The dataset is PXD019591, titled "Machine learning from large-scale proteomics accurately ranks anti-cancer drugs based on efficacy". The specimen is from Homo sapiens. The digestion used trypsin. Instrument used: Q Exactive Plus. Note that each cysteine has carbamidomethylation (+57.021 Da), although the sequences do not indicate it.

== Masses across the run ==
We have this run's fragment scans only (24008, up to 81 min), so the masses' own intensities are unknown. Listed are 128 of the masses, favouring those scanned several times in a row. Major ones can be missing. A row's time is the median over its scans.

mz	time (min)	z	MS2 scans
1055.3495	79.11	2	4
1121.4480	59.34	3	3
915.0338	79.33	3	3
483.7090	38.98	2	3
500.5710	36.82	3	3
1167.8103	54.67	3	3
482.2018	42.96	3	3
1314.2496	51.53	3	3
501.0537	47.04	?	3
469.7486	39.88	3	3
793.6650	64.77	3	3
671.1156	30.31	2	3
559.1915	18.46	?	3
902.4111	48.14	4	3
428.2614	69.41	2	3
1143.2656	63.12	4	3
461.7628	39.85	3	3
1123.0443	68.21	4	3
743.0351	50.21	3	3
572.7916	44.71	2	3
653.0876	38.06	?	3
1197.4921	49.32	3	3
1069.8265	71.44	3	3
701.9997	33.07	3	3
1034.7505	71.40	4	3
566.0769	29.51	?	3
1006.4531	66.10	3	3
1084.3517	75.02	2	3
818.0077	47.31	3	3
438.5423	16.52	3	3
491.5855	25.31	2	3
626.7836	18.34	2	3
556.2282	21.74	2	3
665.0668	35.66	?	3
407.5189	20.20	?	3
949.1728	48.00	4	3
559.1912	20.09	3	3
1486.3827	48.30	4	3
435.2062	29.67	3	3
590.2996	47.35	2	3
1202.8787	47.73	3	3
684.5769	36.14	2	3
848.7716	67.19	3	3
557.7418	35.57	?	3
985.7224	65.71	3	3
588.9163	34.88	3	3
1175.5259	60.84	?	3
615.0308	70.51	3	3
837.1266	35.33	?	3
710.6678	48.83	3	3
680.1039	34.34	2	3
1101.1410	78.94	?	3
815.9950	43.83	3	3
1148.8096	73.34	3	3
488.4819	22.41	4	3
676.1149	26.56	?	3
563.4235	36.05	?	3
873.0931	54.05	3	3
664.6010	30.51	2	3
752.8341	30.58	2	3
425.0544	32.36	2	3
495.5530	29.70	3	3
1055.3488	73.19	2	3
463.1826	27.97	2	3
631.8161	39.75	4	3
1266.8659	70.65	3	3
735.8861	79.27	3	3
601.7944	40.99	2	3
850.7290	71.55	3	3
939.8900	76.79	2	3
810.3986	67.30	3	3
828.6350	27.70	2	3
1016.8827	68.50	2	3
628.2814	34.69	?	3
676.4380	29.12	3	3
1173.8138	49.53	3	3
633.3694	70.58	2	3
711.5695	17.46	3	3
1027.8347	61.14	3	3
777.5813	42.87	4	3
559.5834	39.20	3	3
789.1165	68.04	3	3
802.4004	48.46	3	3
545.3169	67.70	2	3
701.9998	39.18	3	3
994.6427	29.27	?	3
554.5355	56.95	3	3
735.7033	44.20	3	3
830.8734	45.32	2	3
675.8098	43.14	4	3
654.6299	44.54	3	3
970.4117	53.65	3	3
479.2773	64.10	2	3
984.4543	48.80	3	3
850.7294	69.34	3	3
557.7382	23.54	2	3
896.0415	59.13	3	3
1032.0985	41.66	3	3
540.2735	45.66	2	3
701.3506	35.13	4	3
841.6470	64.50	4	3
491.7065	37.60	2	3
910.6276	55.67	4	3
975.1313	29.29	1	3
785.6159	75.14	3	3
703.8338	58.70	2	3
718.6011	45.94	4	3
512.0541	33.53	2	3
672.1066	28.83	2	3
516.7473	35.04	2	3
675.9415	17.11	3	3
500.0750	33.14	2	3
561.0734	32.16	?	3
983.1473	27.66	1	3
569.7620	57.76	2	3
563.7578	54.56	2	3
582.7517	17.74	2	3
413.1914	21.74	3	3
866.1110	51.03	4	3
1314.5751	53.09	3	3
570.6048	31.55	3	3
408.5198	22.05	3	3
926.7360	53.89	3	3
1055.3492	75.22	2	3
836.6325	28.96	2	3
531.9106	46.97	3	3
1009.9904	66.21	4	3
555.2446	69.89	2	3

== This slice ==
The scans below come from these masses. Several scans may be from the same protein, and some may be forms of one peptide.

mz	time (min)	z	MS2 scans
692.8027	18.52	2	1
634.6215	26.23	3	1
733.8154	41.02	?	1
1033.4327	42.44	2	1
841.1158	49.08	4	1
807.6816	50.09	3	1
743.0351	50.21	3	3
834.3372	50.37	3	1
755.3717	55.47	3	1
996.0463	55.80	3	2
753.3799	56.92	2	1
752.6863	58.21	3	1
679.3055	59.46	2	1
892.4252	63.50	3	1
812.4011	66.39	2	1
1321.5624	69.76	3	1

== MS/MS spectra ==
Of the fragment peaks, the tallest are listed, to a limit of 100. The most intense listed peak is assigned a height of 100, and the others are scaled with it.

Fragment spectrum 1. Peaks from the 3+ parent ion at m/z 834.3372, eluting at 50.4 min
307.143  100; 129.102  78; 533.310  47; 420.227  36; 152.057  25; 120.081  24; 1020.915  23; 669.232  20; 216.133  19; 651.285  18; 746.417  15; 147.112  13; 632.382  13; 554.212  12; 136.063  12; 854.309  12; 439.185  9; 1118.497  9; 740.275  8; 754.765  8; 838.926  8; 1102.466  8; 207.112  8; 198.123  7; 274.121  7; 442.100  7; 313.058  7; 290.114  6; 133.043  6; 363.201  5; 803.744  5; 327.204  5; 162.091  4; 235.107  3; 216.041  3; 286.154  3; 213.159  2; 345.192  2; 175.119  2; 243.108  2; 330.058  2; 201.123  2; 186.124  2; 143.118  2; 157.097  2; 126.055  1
Putative peptide: FSKPPEDDDANS[Phospho]Y[Phospho]ENVLICK
Confidence: 0.99
From: Linker for activation of T-cells family member 2 (LAT2, Q9GZY6)
Assigned peaks:
m/z 307.14: y_2
m/z 129.10: y_1-H2O
m/z 533.31: y_4
m/z 420.23: y_3
m/z 120.08: imm(F)
m/z 1020.92: y_17-H3PO4^2+
m/z 669.23: internal PPEDDD
m/z 216.13: internal SK
m/z 651.29: y_10-H3PO4^2+
m/z 746.42: y_6
m/z 147.11: y_1
m/z 632.38: y_5
m/z 554.21: internal PPEDD
m/z 439.19: internal PPED
m/z 1118.50: y_8
m/z 1102.47: b_10
m/z 207.11: a_2
m/z 198.12: internal SK-H2O
m/z 274.12: internal IC
m/z 290.11: y_2-NH3
m/z 133.04: imm(C(cam))
m/z 363.20: b_3
m/z 327.20: internal NVL
m/z 235.11: b_2
m/z 216.04: imm(Y(ph))
m/z 213.16: internal VL
m/z 345.19: b_3-H2O

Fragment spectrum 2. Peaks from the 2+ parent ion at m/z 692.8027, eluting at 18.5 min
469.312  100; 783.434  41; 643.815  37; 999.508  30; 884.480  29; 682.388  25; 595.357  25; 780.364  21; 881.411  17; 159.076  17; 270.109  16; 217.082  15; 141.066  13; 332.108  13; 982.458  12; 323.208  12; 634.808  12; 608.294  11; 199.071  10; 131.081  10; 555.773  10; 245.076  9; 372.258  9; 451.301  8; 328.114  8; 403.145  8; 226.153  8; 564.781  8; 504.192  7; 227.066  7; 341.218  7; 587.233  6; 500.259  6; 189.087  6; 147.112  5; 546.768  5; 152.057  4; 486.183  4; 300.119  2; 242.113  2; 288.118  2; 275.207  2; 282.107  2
Putative peptide: ASEDTTSGS[Phospho]PPKK
Confidence: 0.98
From: Apoptosis inhibitor 5 (API5, Q9BZZ5)
Assigned peaks:
m/z 469.31: y_4
m/z 783.43: y_8-H3PO4
m/z 643.82: p-H3PO4^2+
m/z 999.51: y_10-H3PO4
m/z 884.48: y_9-H3PO4
m/z 682.39: y_7-H3PO4
m/z 595.36: y_6-H3PO4
m/z 780.36: y_7
m/z 881.41: y_8
m/z 159.08: b_2
m/z 270.11: b_3-H2O
m/z 217.08: internal SE
m/z 141.07: b_2-H2O
m/z 332.11: internal SED
m/z 982.46: y_9
m/z 323.21: internal PPK
m/z 608.29: y_12-H3PO4^2+
m/z 199.07: internal SE-H2O
m/z 131.08: a_2
m/z 245.08: internal ED
m/z 372.26: y_3
m/z 451.30: y_4-H2O
m/z 403.15: b_4
m/z 226.15: internal PK
m/z 564.78: y_11-H3PO4^2+
m/z 504.19: b_5
m/z 227.07: internal ED-H2O
m/z 587.23: b_6-H2O
m/z 500.26: y_10-H3PO4^2+
m/z 189.09: internal TS
m/z 147.11: y_1
m/z 486.18: b_5-H2O
m/z 288.12: b_3
m/z 275.21: y_2

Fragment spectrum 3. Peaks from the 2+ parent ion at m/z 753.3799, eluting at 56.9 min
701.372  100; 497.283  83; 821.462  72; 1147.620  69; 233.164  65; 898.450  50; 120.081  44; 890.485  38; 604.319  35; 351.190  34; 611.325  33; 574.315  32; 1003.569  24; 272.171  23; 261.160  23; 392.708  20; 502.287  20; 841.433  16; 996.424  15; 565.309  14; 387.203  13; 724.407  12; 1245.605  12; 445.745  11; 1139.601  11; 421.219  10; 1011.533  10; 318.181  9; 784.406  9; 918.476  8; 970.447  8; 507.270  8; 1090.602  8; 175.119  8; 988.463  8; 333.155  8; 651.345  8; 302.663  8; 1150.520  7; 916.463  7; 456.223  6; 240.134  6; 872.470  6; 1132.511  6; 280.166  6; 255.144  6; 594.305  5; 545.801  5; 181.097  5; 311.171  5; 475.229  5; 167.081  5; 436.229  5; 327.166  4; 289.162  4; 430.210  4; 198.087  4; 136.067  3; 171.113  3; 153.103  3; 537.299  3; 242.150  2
Putative peptide: FIGSIS[Phospho]PLNPQPR
Confidence: 0.99
From: Microtubule organization protein AKNA (AKNA, Q7Z591)
Assigned peaks:
m/z 497.28: y_4
m/z 821.46: y_7
m/z 1147.62: y_11-H3PO4
m/z 233.16: a_2
m/z 120.08: imm(F)
m/z 890.49: y_8-H3PO4
m/z 611.33: y_5
m/z 574.32: y_11-H3PO4^2+
m/z 1003.57: y_9-H3PO4
m/z 272.17: y_2
m/z 261.16: b_2
m/z 502.29: y_9-H3PO4^2+
m/z 387.20: b_4-H2O
m/z 724.41: y_6
m/z 1245.61: y_11
m/z 445.75: y_8-H3PO4^2+
m/z 318.18: b_3
m/z 970.45: y_8-H2O
m/z 1090.60: y_10-H3PO4
m/z 175.12: y_1
m/z 988.46: y_8
m/z 255.14: y_2-NH3
m/z 594.31: y_5-NH3
m/z 545.80: y_10-H3PO4^2+
m/z 171.11: internal IG

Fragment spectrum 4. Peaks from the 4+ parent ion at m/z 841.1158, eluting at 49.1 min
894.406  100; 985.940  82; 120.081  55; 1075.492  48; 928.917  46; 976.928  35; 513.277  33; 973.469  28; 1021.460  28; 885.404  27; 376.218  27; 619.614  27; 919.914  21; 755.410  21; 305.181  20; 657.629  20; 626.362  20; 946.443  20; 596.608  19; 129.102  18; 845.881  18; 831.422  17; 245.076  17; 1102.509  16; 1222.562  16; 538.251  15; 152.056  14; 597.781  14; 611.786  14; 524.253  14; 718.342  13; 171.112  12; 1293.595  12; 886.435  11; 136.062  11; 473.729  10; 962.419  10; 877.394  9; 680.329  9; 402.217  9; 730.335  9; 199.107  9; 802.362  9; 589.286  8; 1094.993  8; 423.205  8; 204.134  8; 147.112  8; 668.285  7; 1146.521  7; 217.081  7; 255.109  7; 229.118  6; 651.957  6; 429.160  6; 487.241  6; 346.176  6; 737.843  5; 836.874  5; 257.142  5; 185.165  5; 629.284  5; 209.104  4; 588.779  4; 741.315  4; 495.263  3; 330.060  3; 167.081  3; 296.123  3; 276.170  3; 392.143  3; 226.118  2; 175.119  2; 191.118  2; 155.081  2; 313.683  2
Putative peptide: TPFKDEIDEFANS[Phospho]PSEDKEESMEIHATGK
Confidence: 0.95
From: Chromodomain-helicase-DNA-binding protein 7 (CHD7, Q9P2D1)
Assigned peaks:
m/z 894.41: y_16^2+
m/z 985.94: y_18-H3PO4^2+
m/z 120.08: imm(F)
m/z 1075.49: b_9
m/z 928.92: y_17-H3PO4^2+
m/z 513.28: y_5
m/z 973.47: y_9
m/z 1021.46: y_19-H3PO4^2+
m/z 885.40: y_16-H2O^2+
m/z 376.22: y_4
m/z 305.18: y_3
m/z 626.36: y_6
m/z 946.44: b_8
m/z 596.61: y_16^3+
m/z 129.10: y_1-H2O
m/z 845.88: y_15^2+
m/z 831.42: b_7
m/z 245.08: internal DE
m/z 1102.51: y_10
m/z 1222.56: b_10
m/z 538.25: b_9^2+
m/z 611.79: b_10^2+
m/z 718.34: b_6
m/z 171.11: a_2
m/z 1293.60: b_11
m/z 886.44: y_8
m/z 473.73: b_8^2+
m/z 680.33: y_12^2+
m/z 199.11: b_2
m/z 802.36: y_14^2+
m/z 1094.99: y_20-H3PO4^2+
m/z 204.13: y_2
m/z 147.11: y_1
m/z 217.08: internal SE
m/z 229.12: internal ID
m/z 429.16: internal PSED
m/z 487.24: y_9^2+
m/z 346.18: b_3
m/z 737.84: y_13^2+
m/z 257.14: y_5^2+
m/z 209.10: internal HA
m/z 495.26: y_5-H2O
m/z 276.17: internal FK
m/z 392.14: internal DEF
m/z 313.68: y_6^2+

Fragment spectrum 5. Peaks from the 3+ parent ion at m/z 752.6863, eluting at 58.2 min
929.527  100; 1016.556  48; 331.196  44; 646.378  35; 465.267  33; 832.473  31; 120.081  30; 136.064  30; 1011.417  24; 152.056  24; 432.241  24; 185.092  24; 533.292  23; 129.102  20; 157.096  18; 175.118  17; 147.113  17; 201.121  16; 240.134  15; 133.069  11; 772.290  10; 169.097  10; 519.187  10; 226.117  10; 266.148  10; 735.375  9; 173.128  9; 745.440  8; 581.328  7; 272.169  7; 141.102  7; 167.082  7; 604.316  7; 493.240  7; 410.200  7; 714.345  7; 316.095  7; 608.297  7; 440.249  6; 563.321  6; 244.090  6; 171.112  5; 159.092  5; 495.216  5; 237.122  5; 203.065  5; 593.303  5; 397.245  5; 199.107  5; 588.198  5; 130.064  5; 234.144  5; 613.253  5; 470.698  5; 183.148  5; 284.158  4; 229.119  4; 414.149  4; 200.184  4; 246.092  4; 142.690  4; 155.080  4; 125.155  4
Putative peptide: DSMNATST[Phospho]PAALSPSVLTTPSK
Confidence: 0.55
Other candidates: DSMNATS[Phospho]TPAALSPSVLTTPSK (0.30); DSMNAT[Phospho]STPAALSPSVLTTPSK (0.10)
Same sequence; the site is what is uncertain.
From: Protein HIRA (HIRA, P54198)
Assigned peaks, assuming the first:
m/z 929.53: y_9
m/z 1016.56: y_10
m/z 331.20: y_3
m/z 646.38: y_6
m/z 465.27: y_9^2+
m/z 832.47: y_8
m/z 432.24: y_4
m/z 185.09: internal SP
m/z 533.29: y_5
m/z 129.10: y_1-H2O
m/z 157.10: y_3-H2O^2+
m/z 147.11: y_1
m/z 201.12: internal LS
m/z 240.13: internal PAA
m/z 169.10: internal PA
m/z 519.19: b_5
m/z 266.15: internal PSV-H2O
m/z 173.13: internal LS-CO
m/z 745.44: y_7
m/z 141.10: internal PA-CO
m/z 167.08: internal SP-H2O
m/z 714.35: y_21^3+
m/z 316.10: b_3-H2O
m/z 440.25: internal PAALS
m/z 171.11: internal TP-CO
m/z 203.07: b_2
m/z 397.25: internal PSVL
m/z 199.11: internal TP
m/z 234.14: y_2
m/z 284.16: internal PSV

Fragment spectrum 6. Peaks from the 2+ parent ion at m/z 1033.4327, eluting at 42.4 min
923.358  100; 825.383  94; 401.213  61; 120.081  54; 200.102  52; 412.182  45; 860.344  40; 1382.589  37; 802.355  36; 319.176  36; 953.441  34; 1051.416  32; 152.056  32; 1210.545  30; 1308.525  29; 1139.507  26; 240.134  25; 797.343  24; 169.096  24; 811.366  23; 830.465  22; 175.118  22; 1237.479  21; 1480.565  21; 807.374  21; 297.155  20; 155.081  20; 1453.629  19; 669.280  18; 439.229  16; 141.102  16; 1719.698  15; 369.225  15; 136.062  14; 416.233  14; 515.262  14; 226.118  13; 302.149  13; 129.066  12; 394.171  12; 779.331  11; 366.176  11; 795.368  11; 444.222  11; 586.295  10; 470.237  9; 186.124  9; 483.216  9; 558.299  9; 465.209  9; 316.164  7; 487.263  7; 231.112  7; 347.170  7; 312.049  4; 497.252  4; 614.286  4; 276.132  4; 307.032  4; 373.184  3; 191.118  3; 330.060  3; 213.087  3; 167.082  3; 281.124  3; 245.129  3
Putative peptide: AGAFPAAGDAGEGAPGGGSS[Phospho]PER
Confidence: 0.95
From: Proline and serine-rich protein 2 (PROSER2, Q86WR7)
Assigned peaks:
m/z 923.36: y_9
m/z 825.38: y_9-H3PO4
m/z 401.21: y_3
m/z 120.08: imm(F)
m/z 200.10: b_3
m/z 412.18: internal PAAGD
m/z 860.34: y_19^2+
m/z 1382.59: y_16-H3PO4
m/z 319.18: a_4
m/z 953.44: y_11-H3PO4
m/z 1051.42: y_11
m/z 1210.55: y_14-H3PO4
m/z 1308.53: y_14
m/z 1139.51: y_13-H3PO4
m/z 240.13: internal PAA
m/z 169.10: internal PA
m/z 811.37: b_10-H2O
m/z 175.12: y_1
m/z 1237.48: y_13
m/z 1480.57: y_16
m/z 297.16: internal PAAG
m/z 155.08: internal PG
m/z 1453.63: y_17-H3PO4
m/z 141.10: internal PA-CO
m/z 1719.70: y_19
m/z 515.26: b_6
m/z 226.12: internal GAP
m/z 129.07: b_2
m/z 444.22: b_5
m/z 586.30: b_7
m/z 470.24: y_4-H3PO4
m/z 483.22: internal PAAGDA
m/z 558.30: a_7
m/z 316.16: internal AFP
m/z 487.26: a_6
m/z 347.17: b_4
m/z 497.25: b_6-H2O
m/z 614.29: y_6-H3PO4
m/z 276.13: internal GAF
m/z 373.18: internal GAFP
m/z 245.13: internal FP

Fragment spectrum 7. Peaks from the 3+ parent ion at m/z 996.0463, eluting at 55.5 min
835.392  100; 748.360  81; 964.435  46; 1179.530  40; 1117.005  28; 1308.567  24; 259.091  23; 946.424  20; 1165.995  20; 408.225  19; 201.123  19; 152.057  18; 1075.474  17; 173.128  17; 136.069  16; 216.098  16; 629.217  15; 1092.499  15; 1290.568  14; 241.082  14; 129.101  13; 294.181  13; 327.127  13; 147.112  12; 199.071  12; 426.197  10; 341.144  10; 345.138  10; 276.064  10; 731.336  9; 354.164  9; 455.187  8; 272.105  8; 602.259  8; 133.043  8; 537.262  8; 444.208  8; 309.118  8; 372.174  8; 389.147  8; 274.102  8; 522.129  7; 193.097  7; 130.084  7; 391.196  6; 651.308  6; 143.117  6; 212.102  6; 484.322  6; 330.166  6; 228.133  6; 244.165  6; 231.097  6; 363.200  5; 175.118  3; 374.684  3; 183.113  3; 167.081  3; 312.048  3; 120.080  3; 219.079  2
Putative peptide: EEICDMDSSEAMS[Phospho]LESQESPNENFK
Confidence: 0.45
Other candidates: EEICDMDS[Phospho]SEAMSLESQESPNENFK (0.25); EEICDMDSS[Phospho]EAMSLESQESPNENFK (0.25)
Same sequence; the site is what is uncertain.
From: Telomere-associated protein RIF1 (RIF1, Q5UIP0)
Assigned peaks, assuming the first:
m/z 835.39: y_7
m/z 748.36: y_6
m/z 964.44: y_8
m/z 1179.53: y_10
m/z 1308.57: y_11
m/z 259.09: b_2
m/z 946.42: y_8-H2O
m/z 408.23: y_3
m/z 1075.47: y_9-NH3
m/z 216.10: internal SQ
m/z 629.22: b_5-H2O
m/z 1092.50: y_9
m/z 241.08: b_2-H2O
m/z 129.10: y_1-H2O
m/z 294.18: y_2
m/z 327.13: internal ESQ-H2O
m/z 147.11: y_1
m/z 341.14: internal PNE
m/z 345.14: internal ESQ
m/z 276.06: internal CD
m/z 731.34: y_6-NH3
m/z 354.16: b_3-H2O
m/z 455.19: internal PNEN
m/z 602.26: internal PNENF
m/z 133.04: imm(C(cam))
m/z 537.26: y_4
m/z 372.17: b_3
m/z 389.15: internal ICD
m/z 522.13: internal CDMD
m/z 130.08: y_1-NH3
m/z 391.20: y_3-NH3
m/z 651.31: y_5
m/z 212.10: internal PN
m/z 330.17: internal LES
m/z 231.10: a_2
m/z 374.68: y_6^2+
m/z 120.08: imm(F)

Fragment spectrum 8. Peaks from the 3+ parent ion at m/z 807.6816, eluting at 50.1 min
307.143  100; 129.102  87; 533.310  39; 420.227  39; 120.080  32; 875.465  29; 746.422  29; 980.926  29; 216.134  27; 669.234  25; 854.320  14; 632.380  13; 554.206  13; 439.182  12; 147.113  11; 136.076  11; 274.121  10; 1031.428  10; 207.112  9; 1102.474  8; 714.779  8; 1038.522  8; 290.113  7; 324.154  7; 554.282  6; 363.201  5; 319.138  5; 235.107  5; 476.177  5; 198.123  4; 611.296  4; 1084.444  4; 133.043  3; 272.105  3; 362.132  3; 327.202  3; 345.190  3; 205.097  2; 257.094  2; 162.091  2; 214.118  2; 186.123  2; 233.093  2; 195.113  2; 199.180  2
Relative to scan 1, this peptide measures about 79.97 Da lighter. Recurring here: that scan's b_3, b_10, y_1, y_2, y_3, y_4, y_5 and y_6. Moved by the same mass: that scan's y_8 to 1038.52.
Putative peptide: FSKPPEDDDANS[Phospho]YENVLICK
Confidence: 0.99
From: Linker for activation of T-cells family member 2 (LAT2, Q9GZY6)
Assigned peaks:
m/z 307.14: y_2
m/z 129.10: y_1-H2O
m/z 533.31: y_4
m/z 420.23: y_3
m/z 120.08: imm(F)
m/z 875.47: y_7
m/z 746.42: y_6
m/z 980.93: y_17-H3PO4^2+
m/z 216.13: internal SK
m/z 669.23: internal PPEDDD
m/z 632.38: y_5
m/z 554.21: internal PPEDD
m/z 439.18: internal PPED
m/z 147.11: y_1
m/z 136.08: imm(Y)
m/z 274.12: internal IC
m/z 1031.43: b_9
m/z 207.11: a_2
m/z 1102.47: b_10
m/z 1038.52: y_8
m/z 324.15: internal PPE
m/z 554.28: y_9-H3PO4^2+
m/z 363.20: b_3
m/z 235.11: b_2
m/z 198.12: internal SK-H2O
m/z 611.30: y_10-H3PO4^2+
m/z 133.04: imm(C(cam))
m/z 327.20: internal NVL
m/z 345.19: b_3-H2O
m/z 214.12: internal NV
m/z 186.12: internal NV-CO
m/z 195.11: internal PP

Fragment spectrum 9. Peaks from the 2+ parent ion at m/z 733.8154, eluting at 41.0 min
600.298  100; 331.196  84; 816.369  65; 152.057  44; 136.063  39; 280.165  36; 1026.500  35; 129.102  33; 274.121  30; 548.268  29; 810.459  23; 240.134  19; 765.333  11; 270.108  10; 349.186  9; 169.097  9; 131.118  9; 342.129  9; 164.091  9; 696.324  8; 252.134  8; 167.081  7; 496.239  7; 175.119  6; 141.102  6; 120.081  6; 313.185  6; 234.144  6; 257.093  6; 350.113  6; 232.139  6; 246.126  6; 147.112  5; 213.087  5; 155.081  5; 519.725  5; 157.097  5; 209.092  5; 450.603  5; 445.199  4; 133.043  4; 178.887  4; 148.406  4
Putative peptide: LCS[Phospho]PLSEPGDPSK
Confidence: 0.99
From: Zinc finger protein 318 (ZNF318, Q5VUA4)
Assigned peaks:
m/z 600.30: y_6
m/z 331.20: y_3
m/z 816.37: y_8
m/z 1026.50: y_10
m/z 129.10: y_1-H2O
m/z 274.12: b_2
m/z 548.27: y_11-H3PO4^2+
m/z 270.11: internal PGD
m/z 313.19: y_3-H2O
m/z 234.14: y_2
m/z 246.13: a_2
m/z 147.11: y_1
m/z 213.09: internal DP
m/z 155.08: internal PG
m/z 133.04: imm(C(cam))

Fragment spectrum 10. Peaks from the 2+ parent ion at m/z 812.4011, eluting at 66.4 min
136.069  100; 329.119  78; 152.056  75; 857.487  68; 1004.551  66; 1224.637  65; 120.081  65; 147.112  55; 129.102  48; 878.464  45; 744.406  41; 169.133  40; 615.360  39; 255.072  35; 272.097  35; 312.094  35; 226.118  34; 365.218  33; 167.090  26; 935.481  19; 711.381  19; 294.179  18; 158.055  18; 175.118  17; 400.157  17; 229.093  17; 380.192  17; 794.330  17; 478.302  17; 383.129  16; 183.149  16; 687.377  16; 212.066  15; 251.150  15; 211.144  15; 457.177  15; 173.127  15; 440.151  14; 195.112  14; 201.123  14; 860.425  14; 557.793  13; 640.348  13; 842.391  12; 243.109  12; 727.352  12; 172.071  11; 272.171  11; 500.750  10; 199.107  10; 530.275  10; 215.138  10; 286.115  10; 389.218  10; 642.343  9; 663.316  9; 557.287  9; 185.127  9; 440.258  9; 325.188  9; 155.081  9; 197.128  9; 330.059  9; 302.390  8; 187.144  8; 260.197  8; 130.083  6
Putative peptide: [Carbamyl]-NNGAGYFLEHLAFK
Confidence: 0.80
From: Cytochrome b-c1 complex subunit 1, mitochondrial (UQCRC1, P31930), if the peptide is right
Assigned peaks:
m/z 329.12: b_3
m/z 857.49: y_7
m/z 1004.55: y_8
m/z 1224.64: y_10
m/z 120.08: imm(F)
m/z 147.11: y_1
m/z 129.10: y_1-H2O
m/z 744.41: y_6
m/z 615.36: y_5
m/z 255.07: b_2-NH3
m/z 272.10: b_2
m/z 312.09: b_3-NH3
m/z 365.22: y_3
m/z 294.18: y_2
m/z 158.06: b_1
m/z 400.16: b_4
m/z 380.19: internal LEH
m/z 478.30: y_4
m/z 383.13: b_4-NH3
m/z 251.15: internal HL
m/z 457.18: b_5
m/z 440.15: b_5-NH3
m/z 243.11: internal NGA
m/z 172.07: internal NG
m/z 185.13: internal LA

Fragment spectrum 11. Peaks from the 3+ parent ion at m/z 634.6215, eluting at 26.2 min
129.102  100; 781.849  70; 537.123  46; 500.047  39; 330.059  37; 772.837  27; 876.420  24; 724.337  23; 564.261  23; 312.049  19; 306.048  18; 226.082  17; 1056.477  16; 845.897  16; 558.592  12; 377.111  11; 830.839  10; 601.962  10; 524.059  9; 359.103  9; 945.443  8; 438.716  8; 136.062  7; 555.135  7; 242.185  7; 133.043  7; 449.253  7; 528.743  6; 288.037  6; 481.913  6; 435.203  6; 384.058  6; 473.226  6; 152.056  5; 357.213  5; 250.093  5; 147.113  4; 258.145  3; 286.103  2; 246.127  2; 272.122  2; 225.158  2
Putative peptide: IKDTCIQS[Phospho]PSKECQK
Confidence: 0.99
From: Centromere protein C (CENPC, Q03188)
Assigned peaks:
m/z 129.10: y_1-H2O
m/z 781.85: y_13-H3PO4^2+
m/z 876.42: y_7
m/z 724.34: y_12-H3PO4^2+
m/z 845.90: y_14-H3PO4^2+
m/z 377.11: internal DTC
m/z 830.84: y_13^2+
m/z 601.96: p-H3PO4^3+
m/z 359.10: internal DTC-H2O
m/z 945.44: y_8-H3PO4
m/z 438.72: y_7^2+
m/z 242.19: b_2
m/z 133.04: imm(C(cam))
m/z 435.20: y_3
m/z 473.23: y_8-H3PO4^2+
m/z 357.21: b_3
m/z 147.11: y_1
m/z 258.15: y_2-NH3
m/z 225.16: b_2-NH3

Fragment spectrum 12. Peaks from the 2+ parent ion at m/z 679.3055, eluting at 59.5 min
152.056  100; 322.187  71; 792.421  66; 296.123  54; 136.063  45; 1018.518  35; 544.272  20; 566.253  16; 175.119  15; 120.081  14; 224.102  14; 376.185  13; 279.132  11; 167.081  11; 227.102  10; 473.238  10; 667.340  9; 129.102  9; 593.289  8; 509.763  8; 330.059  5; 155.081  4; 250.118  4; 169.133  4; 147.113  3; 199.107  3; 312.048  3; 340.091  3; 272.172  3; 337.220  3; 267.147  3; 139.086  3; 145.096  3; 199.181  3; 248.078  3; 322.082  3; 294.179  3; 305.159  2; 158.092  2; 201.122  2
Putative peptide: ATS[Phospho]PELLEDFR
Confidence: 0.95
Other candidates: AT[Phospho]SPELLEDFR (0.05)
Same sequence; the site is what is uncertain.
From: Microtubule organization protein AKNA (AKNA, Q7Z591)
Assigned peaks, assuming the first:
m/z 322.19: y_2
m/z 792.42: y_6
m/z 1018.52: y_8
m/z 544.27: y_9-H3PO4^2+
m/z 566.25: y_4
m/z 175.12: y_1
m/z 120.08: imm(F)
m/z 227.10: internal PE
m/z 509.76: y_8^2+
m/z 155.08: b_2-H2O
m/z 199.11: internal PE-CO
m/z 340.09: b_3
m/z 145.10: a_2
m/z 322.08: b_3-H2O
m/z 305.16: y_2-NH3
m/z 158.09: y_1-NH3

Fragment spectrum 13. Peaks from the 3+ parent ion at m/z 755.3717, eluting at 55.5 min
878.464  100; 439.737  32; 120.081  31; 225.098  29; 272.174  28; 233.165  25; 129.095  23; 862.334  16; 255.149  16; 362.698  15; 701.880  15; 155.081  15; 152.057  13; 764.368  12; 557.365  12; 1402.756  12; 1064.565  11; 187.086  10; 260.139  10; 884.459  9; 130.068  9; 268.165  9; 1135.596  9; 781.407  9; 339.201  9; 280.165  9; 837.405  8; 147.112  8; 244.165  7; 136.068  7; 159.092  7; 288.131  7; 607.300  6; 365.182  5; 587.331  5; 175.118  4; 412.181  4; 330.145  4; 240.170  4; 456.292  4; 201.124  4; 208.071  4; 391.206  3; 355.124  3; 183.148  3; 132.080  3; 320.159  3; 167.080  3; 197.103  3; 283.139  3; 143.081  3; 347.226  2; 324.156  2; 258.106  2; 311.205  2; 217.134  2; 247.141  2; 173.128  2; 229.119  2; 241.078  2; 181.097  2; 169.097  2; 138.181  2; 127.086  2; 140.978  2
Putative peptide: SHPYS[Phospho]PLPGLASVPGHMALPR
Confidence: 0.95
From: Fos-related antigen 2 (FOSL2, P15408)
Assigned peaks:
m/z 878.46: y_8
m/z 439.74: y_8^2+
m/z 225.10: b_2
m/z 272.17: y_2
m/z 862.33: b_7
m/z 255.15: y_2-NH3
m/z 362.70: y_6^2+
m/z 701.88: y_14^2+
m/z 155.08: internal PG
m/z 764.37: b_7-H3PO4
m/z 1402.76: y_14
m/z 1064.57: y_10
m/z 268.17: internal LPG
m/z 1135.60: y_11
m/z 781.41: y_7
m/z 339.20: internal PGLA
m/z 607.30: internal PGHMAL
m/z 587.33: y_5
m/z 175.12: y_1
m/z 456.29: y_4
m/z 391.21: y_7^2+
m/z 197.10: a_2
m/z 127.09: internal PG-CO

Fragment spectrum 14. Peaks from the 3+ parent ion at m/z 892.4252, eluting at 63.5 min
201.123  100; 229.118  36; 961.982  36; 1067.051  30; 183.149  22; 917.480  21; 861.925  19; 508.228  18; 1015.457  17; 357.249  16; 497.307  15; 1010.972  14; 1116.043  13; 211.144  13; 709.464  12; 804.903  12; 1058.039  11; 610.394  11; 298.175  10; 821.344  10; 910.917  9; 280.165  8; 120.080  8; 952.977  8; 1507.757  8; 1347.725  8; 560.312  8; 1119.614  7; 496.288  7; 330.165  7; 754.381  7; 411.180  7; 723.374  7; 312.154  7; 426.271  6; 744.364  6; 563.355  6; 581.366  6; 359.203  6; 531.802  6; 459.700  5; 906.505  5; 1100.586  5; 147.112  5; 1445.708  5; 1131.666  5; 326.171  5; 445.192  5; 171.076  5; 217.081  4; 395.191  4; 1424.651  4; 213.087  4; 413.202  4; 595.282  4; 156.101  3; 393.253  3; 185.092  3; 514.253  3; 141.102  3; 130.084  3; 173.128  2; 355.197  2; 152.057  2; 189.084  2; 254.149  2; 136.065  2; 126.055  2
Putative peptide: DITDPLSLNTCTDEGHVVLAS[Phospho]PLK
Confidence: 0.99
From: 7SK snRNA methylphosphate capping enzyme (MEPCE, Q7L2J0)
Assigned peaks:
m/z 201.12: a_2
m/z 229.12: b_2
m/z 961.98: y_18-H3PO4^2+
m/z 1067.05: y_20-H3PO4^2+
m/z 183.15: internal PL-CO
m/z 861.93: y_16-H3PO4^2+
m/z 357.25: y_3
m/z 497.31: y_5-H3PO4
m/z 1010.97: y_18^2+
m/z 1116.04: y_20^2+
m/z 211.14: internal PL
m/z 709.46: y_7-H3PO4
m/z 804.90: y_15-H3PO4^2+
m/z 610.39: y_6-H3PO4
m/z 298.18: internal PLS
m/z 910.92: y_16^2+
m/z 280.17: internal PLS-H2O
m/z 1507.76: y_14-H3PO4
m/z 1347.73: y_13-H3PO4
m/z 330.17: b_3
m/z 754.38: y_14-H3PO4^2+
m/z 312.15: b_3-H2O
m/z 426.27: y_4-H3PO4
m/z 906.51: y_8
m/z 1100.59: y_10
m/z 147.11: y_1
m/z 1445.71: y_13
m/z 326.17: internal DPL
m/z 445.19: b_4
m/z 217.08: internal TD
m/z 213.09: internal DP
m/z 413.20: internal DPLS
m/z 595.28: y_5
m/z 185.09: internal DP-CO
m/z 130.08: y_1-NH3

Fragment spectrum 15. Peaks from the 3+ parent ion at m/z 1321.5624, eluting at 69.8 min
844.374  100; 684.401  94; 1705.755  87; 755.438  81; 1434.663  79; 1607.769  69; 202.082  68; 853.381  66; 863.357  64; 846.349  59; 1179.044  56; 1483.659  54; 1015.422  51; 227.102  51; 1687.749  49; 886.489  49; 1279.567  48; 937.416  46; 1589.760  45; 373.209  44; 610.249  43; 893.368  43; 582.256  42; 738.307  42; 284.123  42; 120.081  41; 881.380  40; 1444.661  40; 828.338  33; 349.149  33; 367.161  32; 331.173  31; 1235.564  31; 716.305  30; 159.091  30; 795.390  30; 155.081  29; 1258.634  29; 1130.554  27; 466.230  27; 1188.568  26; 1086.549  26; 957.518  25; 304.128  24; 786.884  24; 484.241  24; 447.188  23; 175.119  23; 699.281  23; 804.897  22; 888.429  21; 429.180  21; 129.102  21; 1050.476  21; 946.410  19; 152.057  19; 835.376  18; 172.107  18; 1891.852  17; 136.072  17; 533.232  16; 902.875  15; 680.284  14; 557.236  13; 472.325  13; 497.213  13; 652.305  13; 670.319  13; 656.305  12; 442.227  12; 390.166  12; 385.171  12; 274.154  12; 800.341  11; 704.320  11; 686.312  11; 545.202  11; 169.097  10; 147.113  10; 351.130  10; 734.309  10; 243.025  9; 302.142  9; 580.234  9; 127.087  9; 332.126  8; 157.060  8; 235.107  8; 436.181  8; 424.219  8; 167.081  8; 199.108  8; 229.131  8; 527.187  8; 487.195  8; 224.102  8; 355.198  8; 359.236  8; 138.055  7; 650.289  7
Putative peptide: SNFSSGPGFPEYGYPADTVWPAMEQVS[Phospho]SRPTS[Phospho]PEK
Confidence: 0.55
Other candidates: SNFSSGPGFPEYGYPADTVWPAMEQVSS[Phospho]RPTS[Phospho]PEK (0.35)
Same sequence; the site is what is uncertain.
From: Protein transport protein Sec16A (SEC16A, O15027)
Assigned peaks, assuming the first:
m/z 1705.76: y_15-H3PO4
m/z 202.08: b_2
m/z 853.38: y_15-H3PO4^2+
m/z 863.36: b_9-H2O
m/z 373.21: y_3
m/z 610.25: internal PEYGY
m/z 893.37: y_15-H2O^2+
m/z 738.31: y_6
m/z 284.12: internal PAD
m/z 120.08: imm(F)
m/z 881.38: b_9
m/z 349.15: b_3
m/z 716.31: b_8-H2O
m/z 159.09: imm(W)
m/z 484.24: internal PADTV
m/z 447.19: internal PEYG
m/z 429.18: internal PAME
m/z 129.10: y_1-H2O
m/z 1891.85: y_16-H3PO4
m/z 557.24: internal PAMEQ
m/z 670.32: internal PADTVW
m/z 656.31: internal PAMEQV
m/z 442.23: y_4-H3PO4
m/z 390.17: internal PEY
m/z 385.17: internal PADT
m/z 147.11: y_1
m/z 734.31: b_8
m/z 580.23: b_6
m/z 332.13: b_3-NH3
m/z 436.18: b_4
m/z 355.20: y_3-H2O

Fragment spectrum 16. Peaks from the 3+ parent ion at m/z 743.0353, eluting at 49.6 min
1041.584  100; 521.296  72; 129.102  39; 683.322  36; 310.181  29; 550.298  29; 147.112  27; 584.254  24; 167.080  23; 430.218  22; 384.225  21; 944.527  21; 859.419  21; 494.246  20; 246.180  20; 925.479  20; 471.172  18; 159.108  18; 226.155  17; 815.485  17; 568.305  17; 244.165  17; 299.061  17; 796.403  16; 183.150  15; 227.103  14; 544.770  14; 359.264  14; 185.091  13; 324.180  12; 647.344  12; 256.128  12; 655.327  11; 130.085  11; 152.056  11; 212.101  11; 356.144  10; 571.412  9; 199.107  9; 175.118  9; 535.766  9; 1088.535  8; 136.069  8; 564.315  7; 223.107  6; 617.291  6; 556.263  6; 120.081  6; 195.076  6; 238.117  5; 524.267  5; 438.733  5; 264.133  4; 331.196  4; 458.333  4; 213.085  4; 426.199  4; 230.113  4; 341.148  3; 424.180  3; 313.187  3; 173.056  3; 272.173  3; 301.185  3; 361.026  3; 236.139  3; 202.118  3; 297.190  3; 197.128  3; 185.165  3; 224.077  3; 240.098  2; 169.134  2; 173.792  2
Putative peptide: KPSAPS[Phospho]PPDQTPEEDLVIVK
Confidence: 0.99
From: Zinc finger protein with KRAB and SCAN domains 8 (ZKSCAN8, Q15776)
Assigned peaks:
m/z 1041.58: y_9
m/z 521.30: y_9^2+
m/z 129.10: y_1-H2O
m/z 683.32: internal PEEDLV
m/z 550.30: b_6-H3PO4
m/z 147.11: y_1
m/z 584.25: internal PEEDL
m/z 167.08: internal PS-H2O
m/z 430.22: b_9-H3PO4^2+
m/z 384.23: b_4
m/z 944.53: y_8
m/z 859.42: b_9-H3PO4
m/z 494.25: b_10-H3PO4^2+
m/z 246.18: y_2
m/z 471.17: internal PEED
m/z 226.16: b_2
m/z 815.49: y_7
m/z 227.10: internal PE
m/z 544.77: b_11-H3PO4^2+
m/z 359.26: y_3
m/z 185.09: internal PS
m/z 324.18: b_7-H3PO4^2+
m/z 647.34: b_7-H3PO4
m/z 256.13: internal PSA
m/z 130.09: y_1-NH3
m/z 212.10: internal QT-H2O
m/z 356.14: internal PEE
m/z 571.41: y_5
m/z 199.11: internal TP
m/z 1088.54: b_11-H3PO4
m/z 238.12: internal PSA-H2O
m/z 458.33: y_4
m/z 213.09: internal PD
m/z 230.11: internal QT
m/z 341.15: internal PDQ
m/z 313.19: b_3
m/z 202.12: internal QT-CO

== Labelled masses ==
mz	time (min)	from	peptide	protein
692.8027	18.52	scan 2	ASEDTTSGS[Phospho]PPKK	API5
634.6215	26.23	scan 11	IKDTCIQS[Phospho]PSKECQK	CENPC
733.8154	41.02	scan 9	LCS[Phospho]PLSEPGDPSK	ZNF318
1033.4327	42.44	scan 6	AGAFPAAGDAGEGAPGGGSS[Phospho]PER	PROSER2
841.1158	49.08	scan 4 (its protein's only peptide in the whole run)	TPFKDEIDEFANS[Phospho]PSEDKEESMEIHATGK	CHD7 (rests on one peptide)
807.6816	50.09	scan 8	FSKPPEDDDANS[Phospho]YENVLICK	LAT2
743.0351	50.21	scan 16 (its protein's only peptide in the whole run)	KPSAPS[Phospho]PPDQTPEEDLVIVK	ZKSCAN8 (rests on one peptide)
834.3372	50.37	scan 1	FSKPPEDDDANS[Phospho]Y[Phospho]ENVLICK	LAT2
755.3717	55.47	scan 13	SHPYS[Phospho]PLPGLASVPGHMALPR	FOSL2
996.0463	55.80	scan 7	EEICDMDSSEAMS[Phospho]LESQESPNENFK (site uncertain)	RIF1
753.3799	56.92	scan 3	FIGSIS[Phospho]PLNPQPR	AKNA
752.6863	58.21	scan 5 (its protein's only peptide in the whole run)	DSMNATST[Phospho]PAALSPSVLTTPSK (site uncertain)	HIRA (rests on one peptide)
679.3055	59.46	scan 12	ATS[Phospho]PELLEDFR (site uncertain)	AKNA
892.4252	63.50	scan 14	DITDPLSLNTCTDEGHVVLAS[Phospho]PLK	MEPCE
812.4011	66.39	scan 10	[Carbamyl]-NNGAGYFLEHLAFK (uncertain)	UQCRC1, if the peptide is right
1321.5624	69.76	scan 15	SNFSSGPGFPEYGYPADTVWPAMEQVS[Phospho]SRPTS[Phospho]PEK (site uncertain)	SEC16A

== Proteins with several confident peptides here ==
- Scans 3 and 12: 2 peptides of Microtubule organization protein AKNA (AKNA, Q7Z591). These scans cover residues 50-60 and 311-323 of its 1439 residues.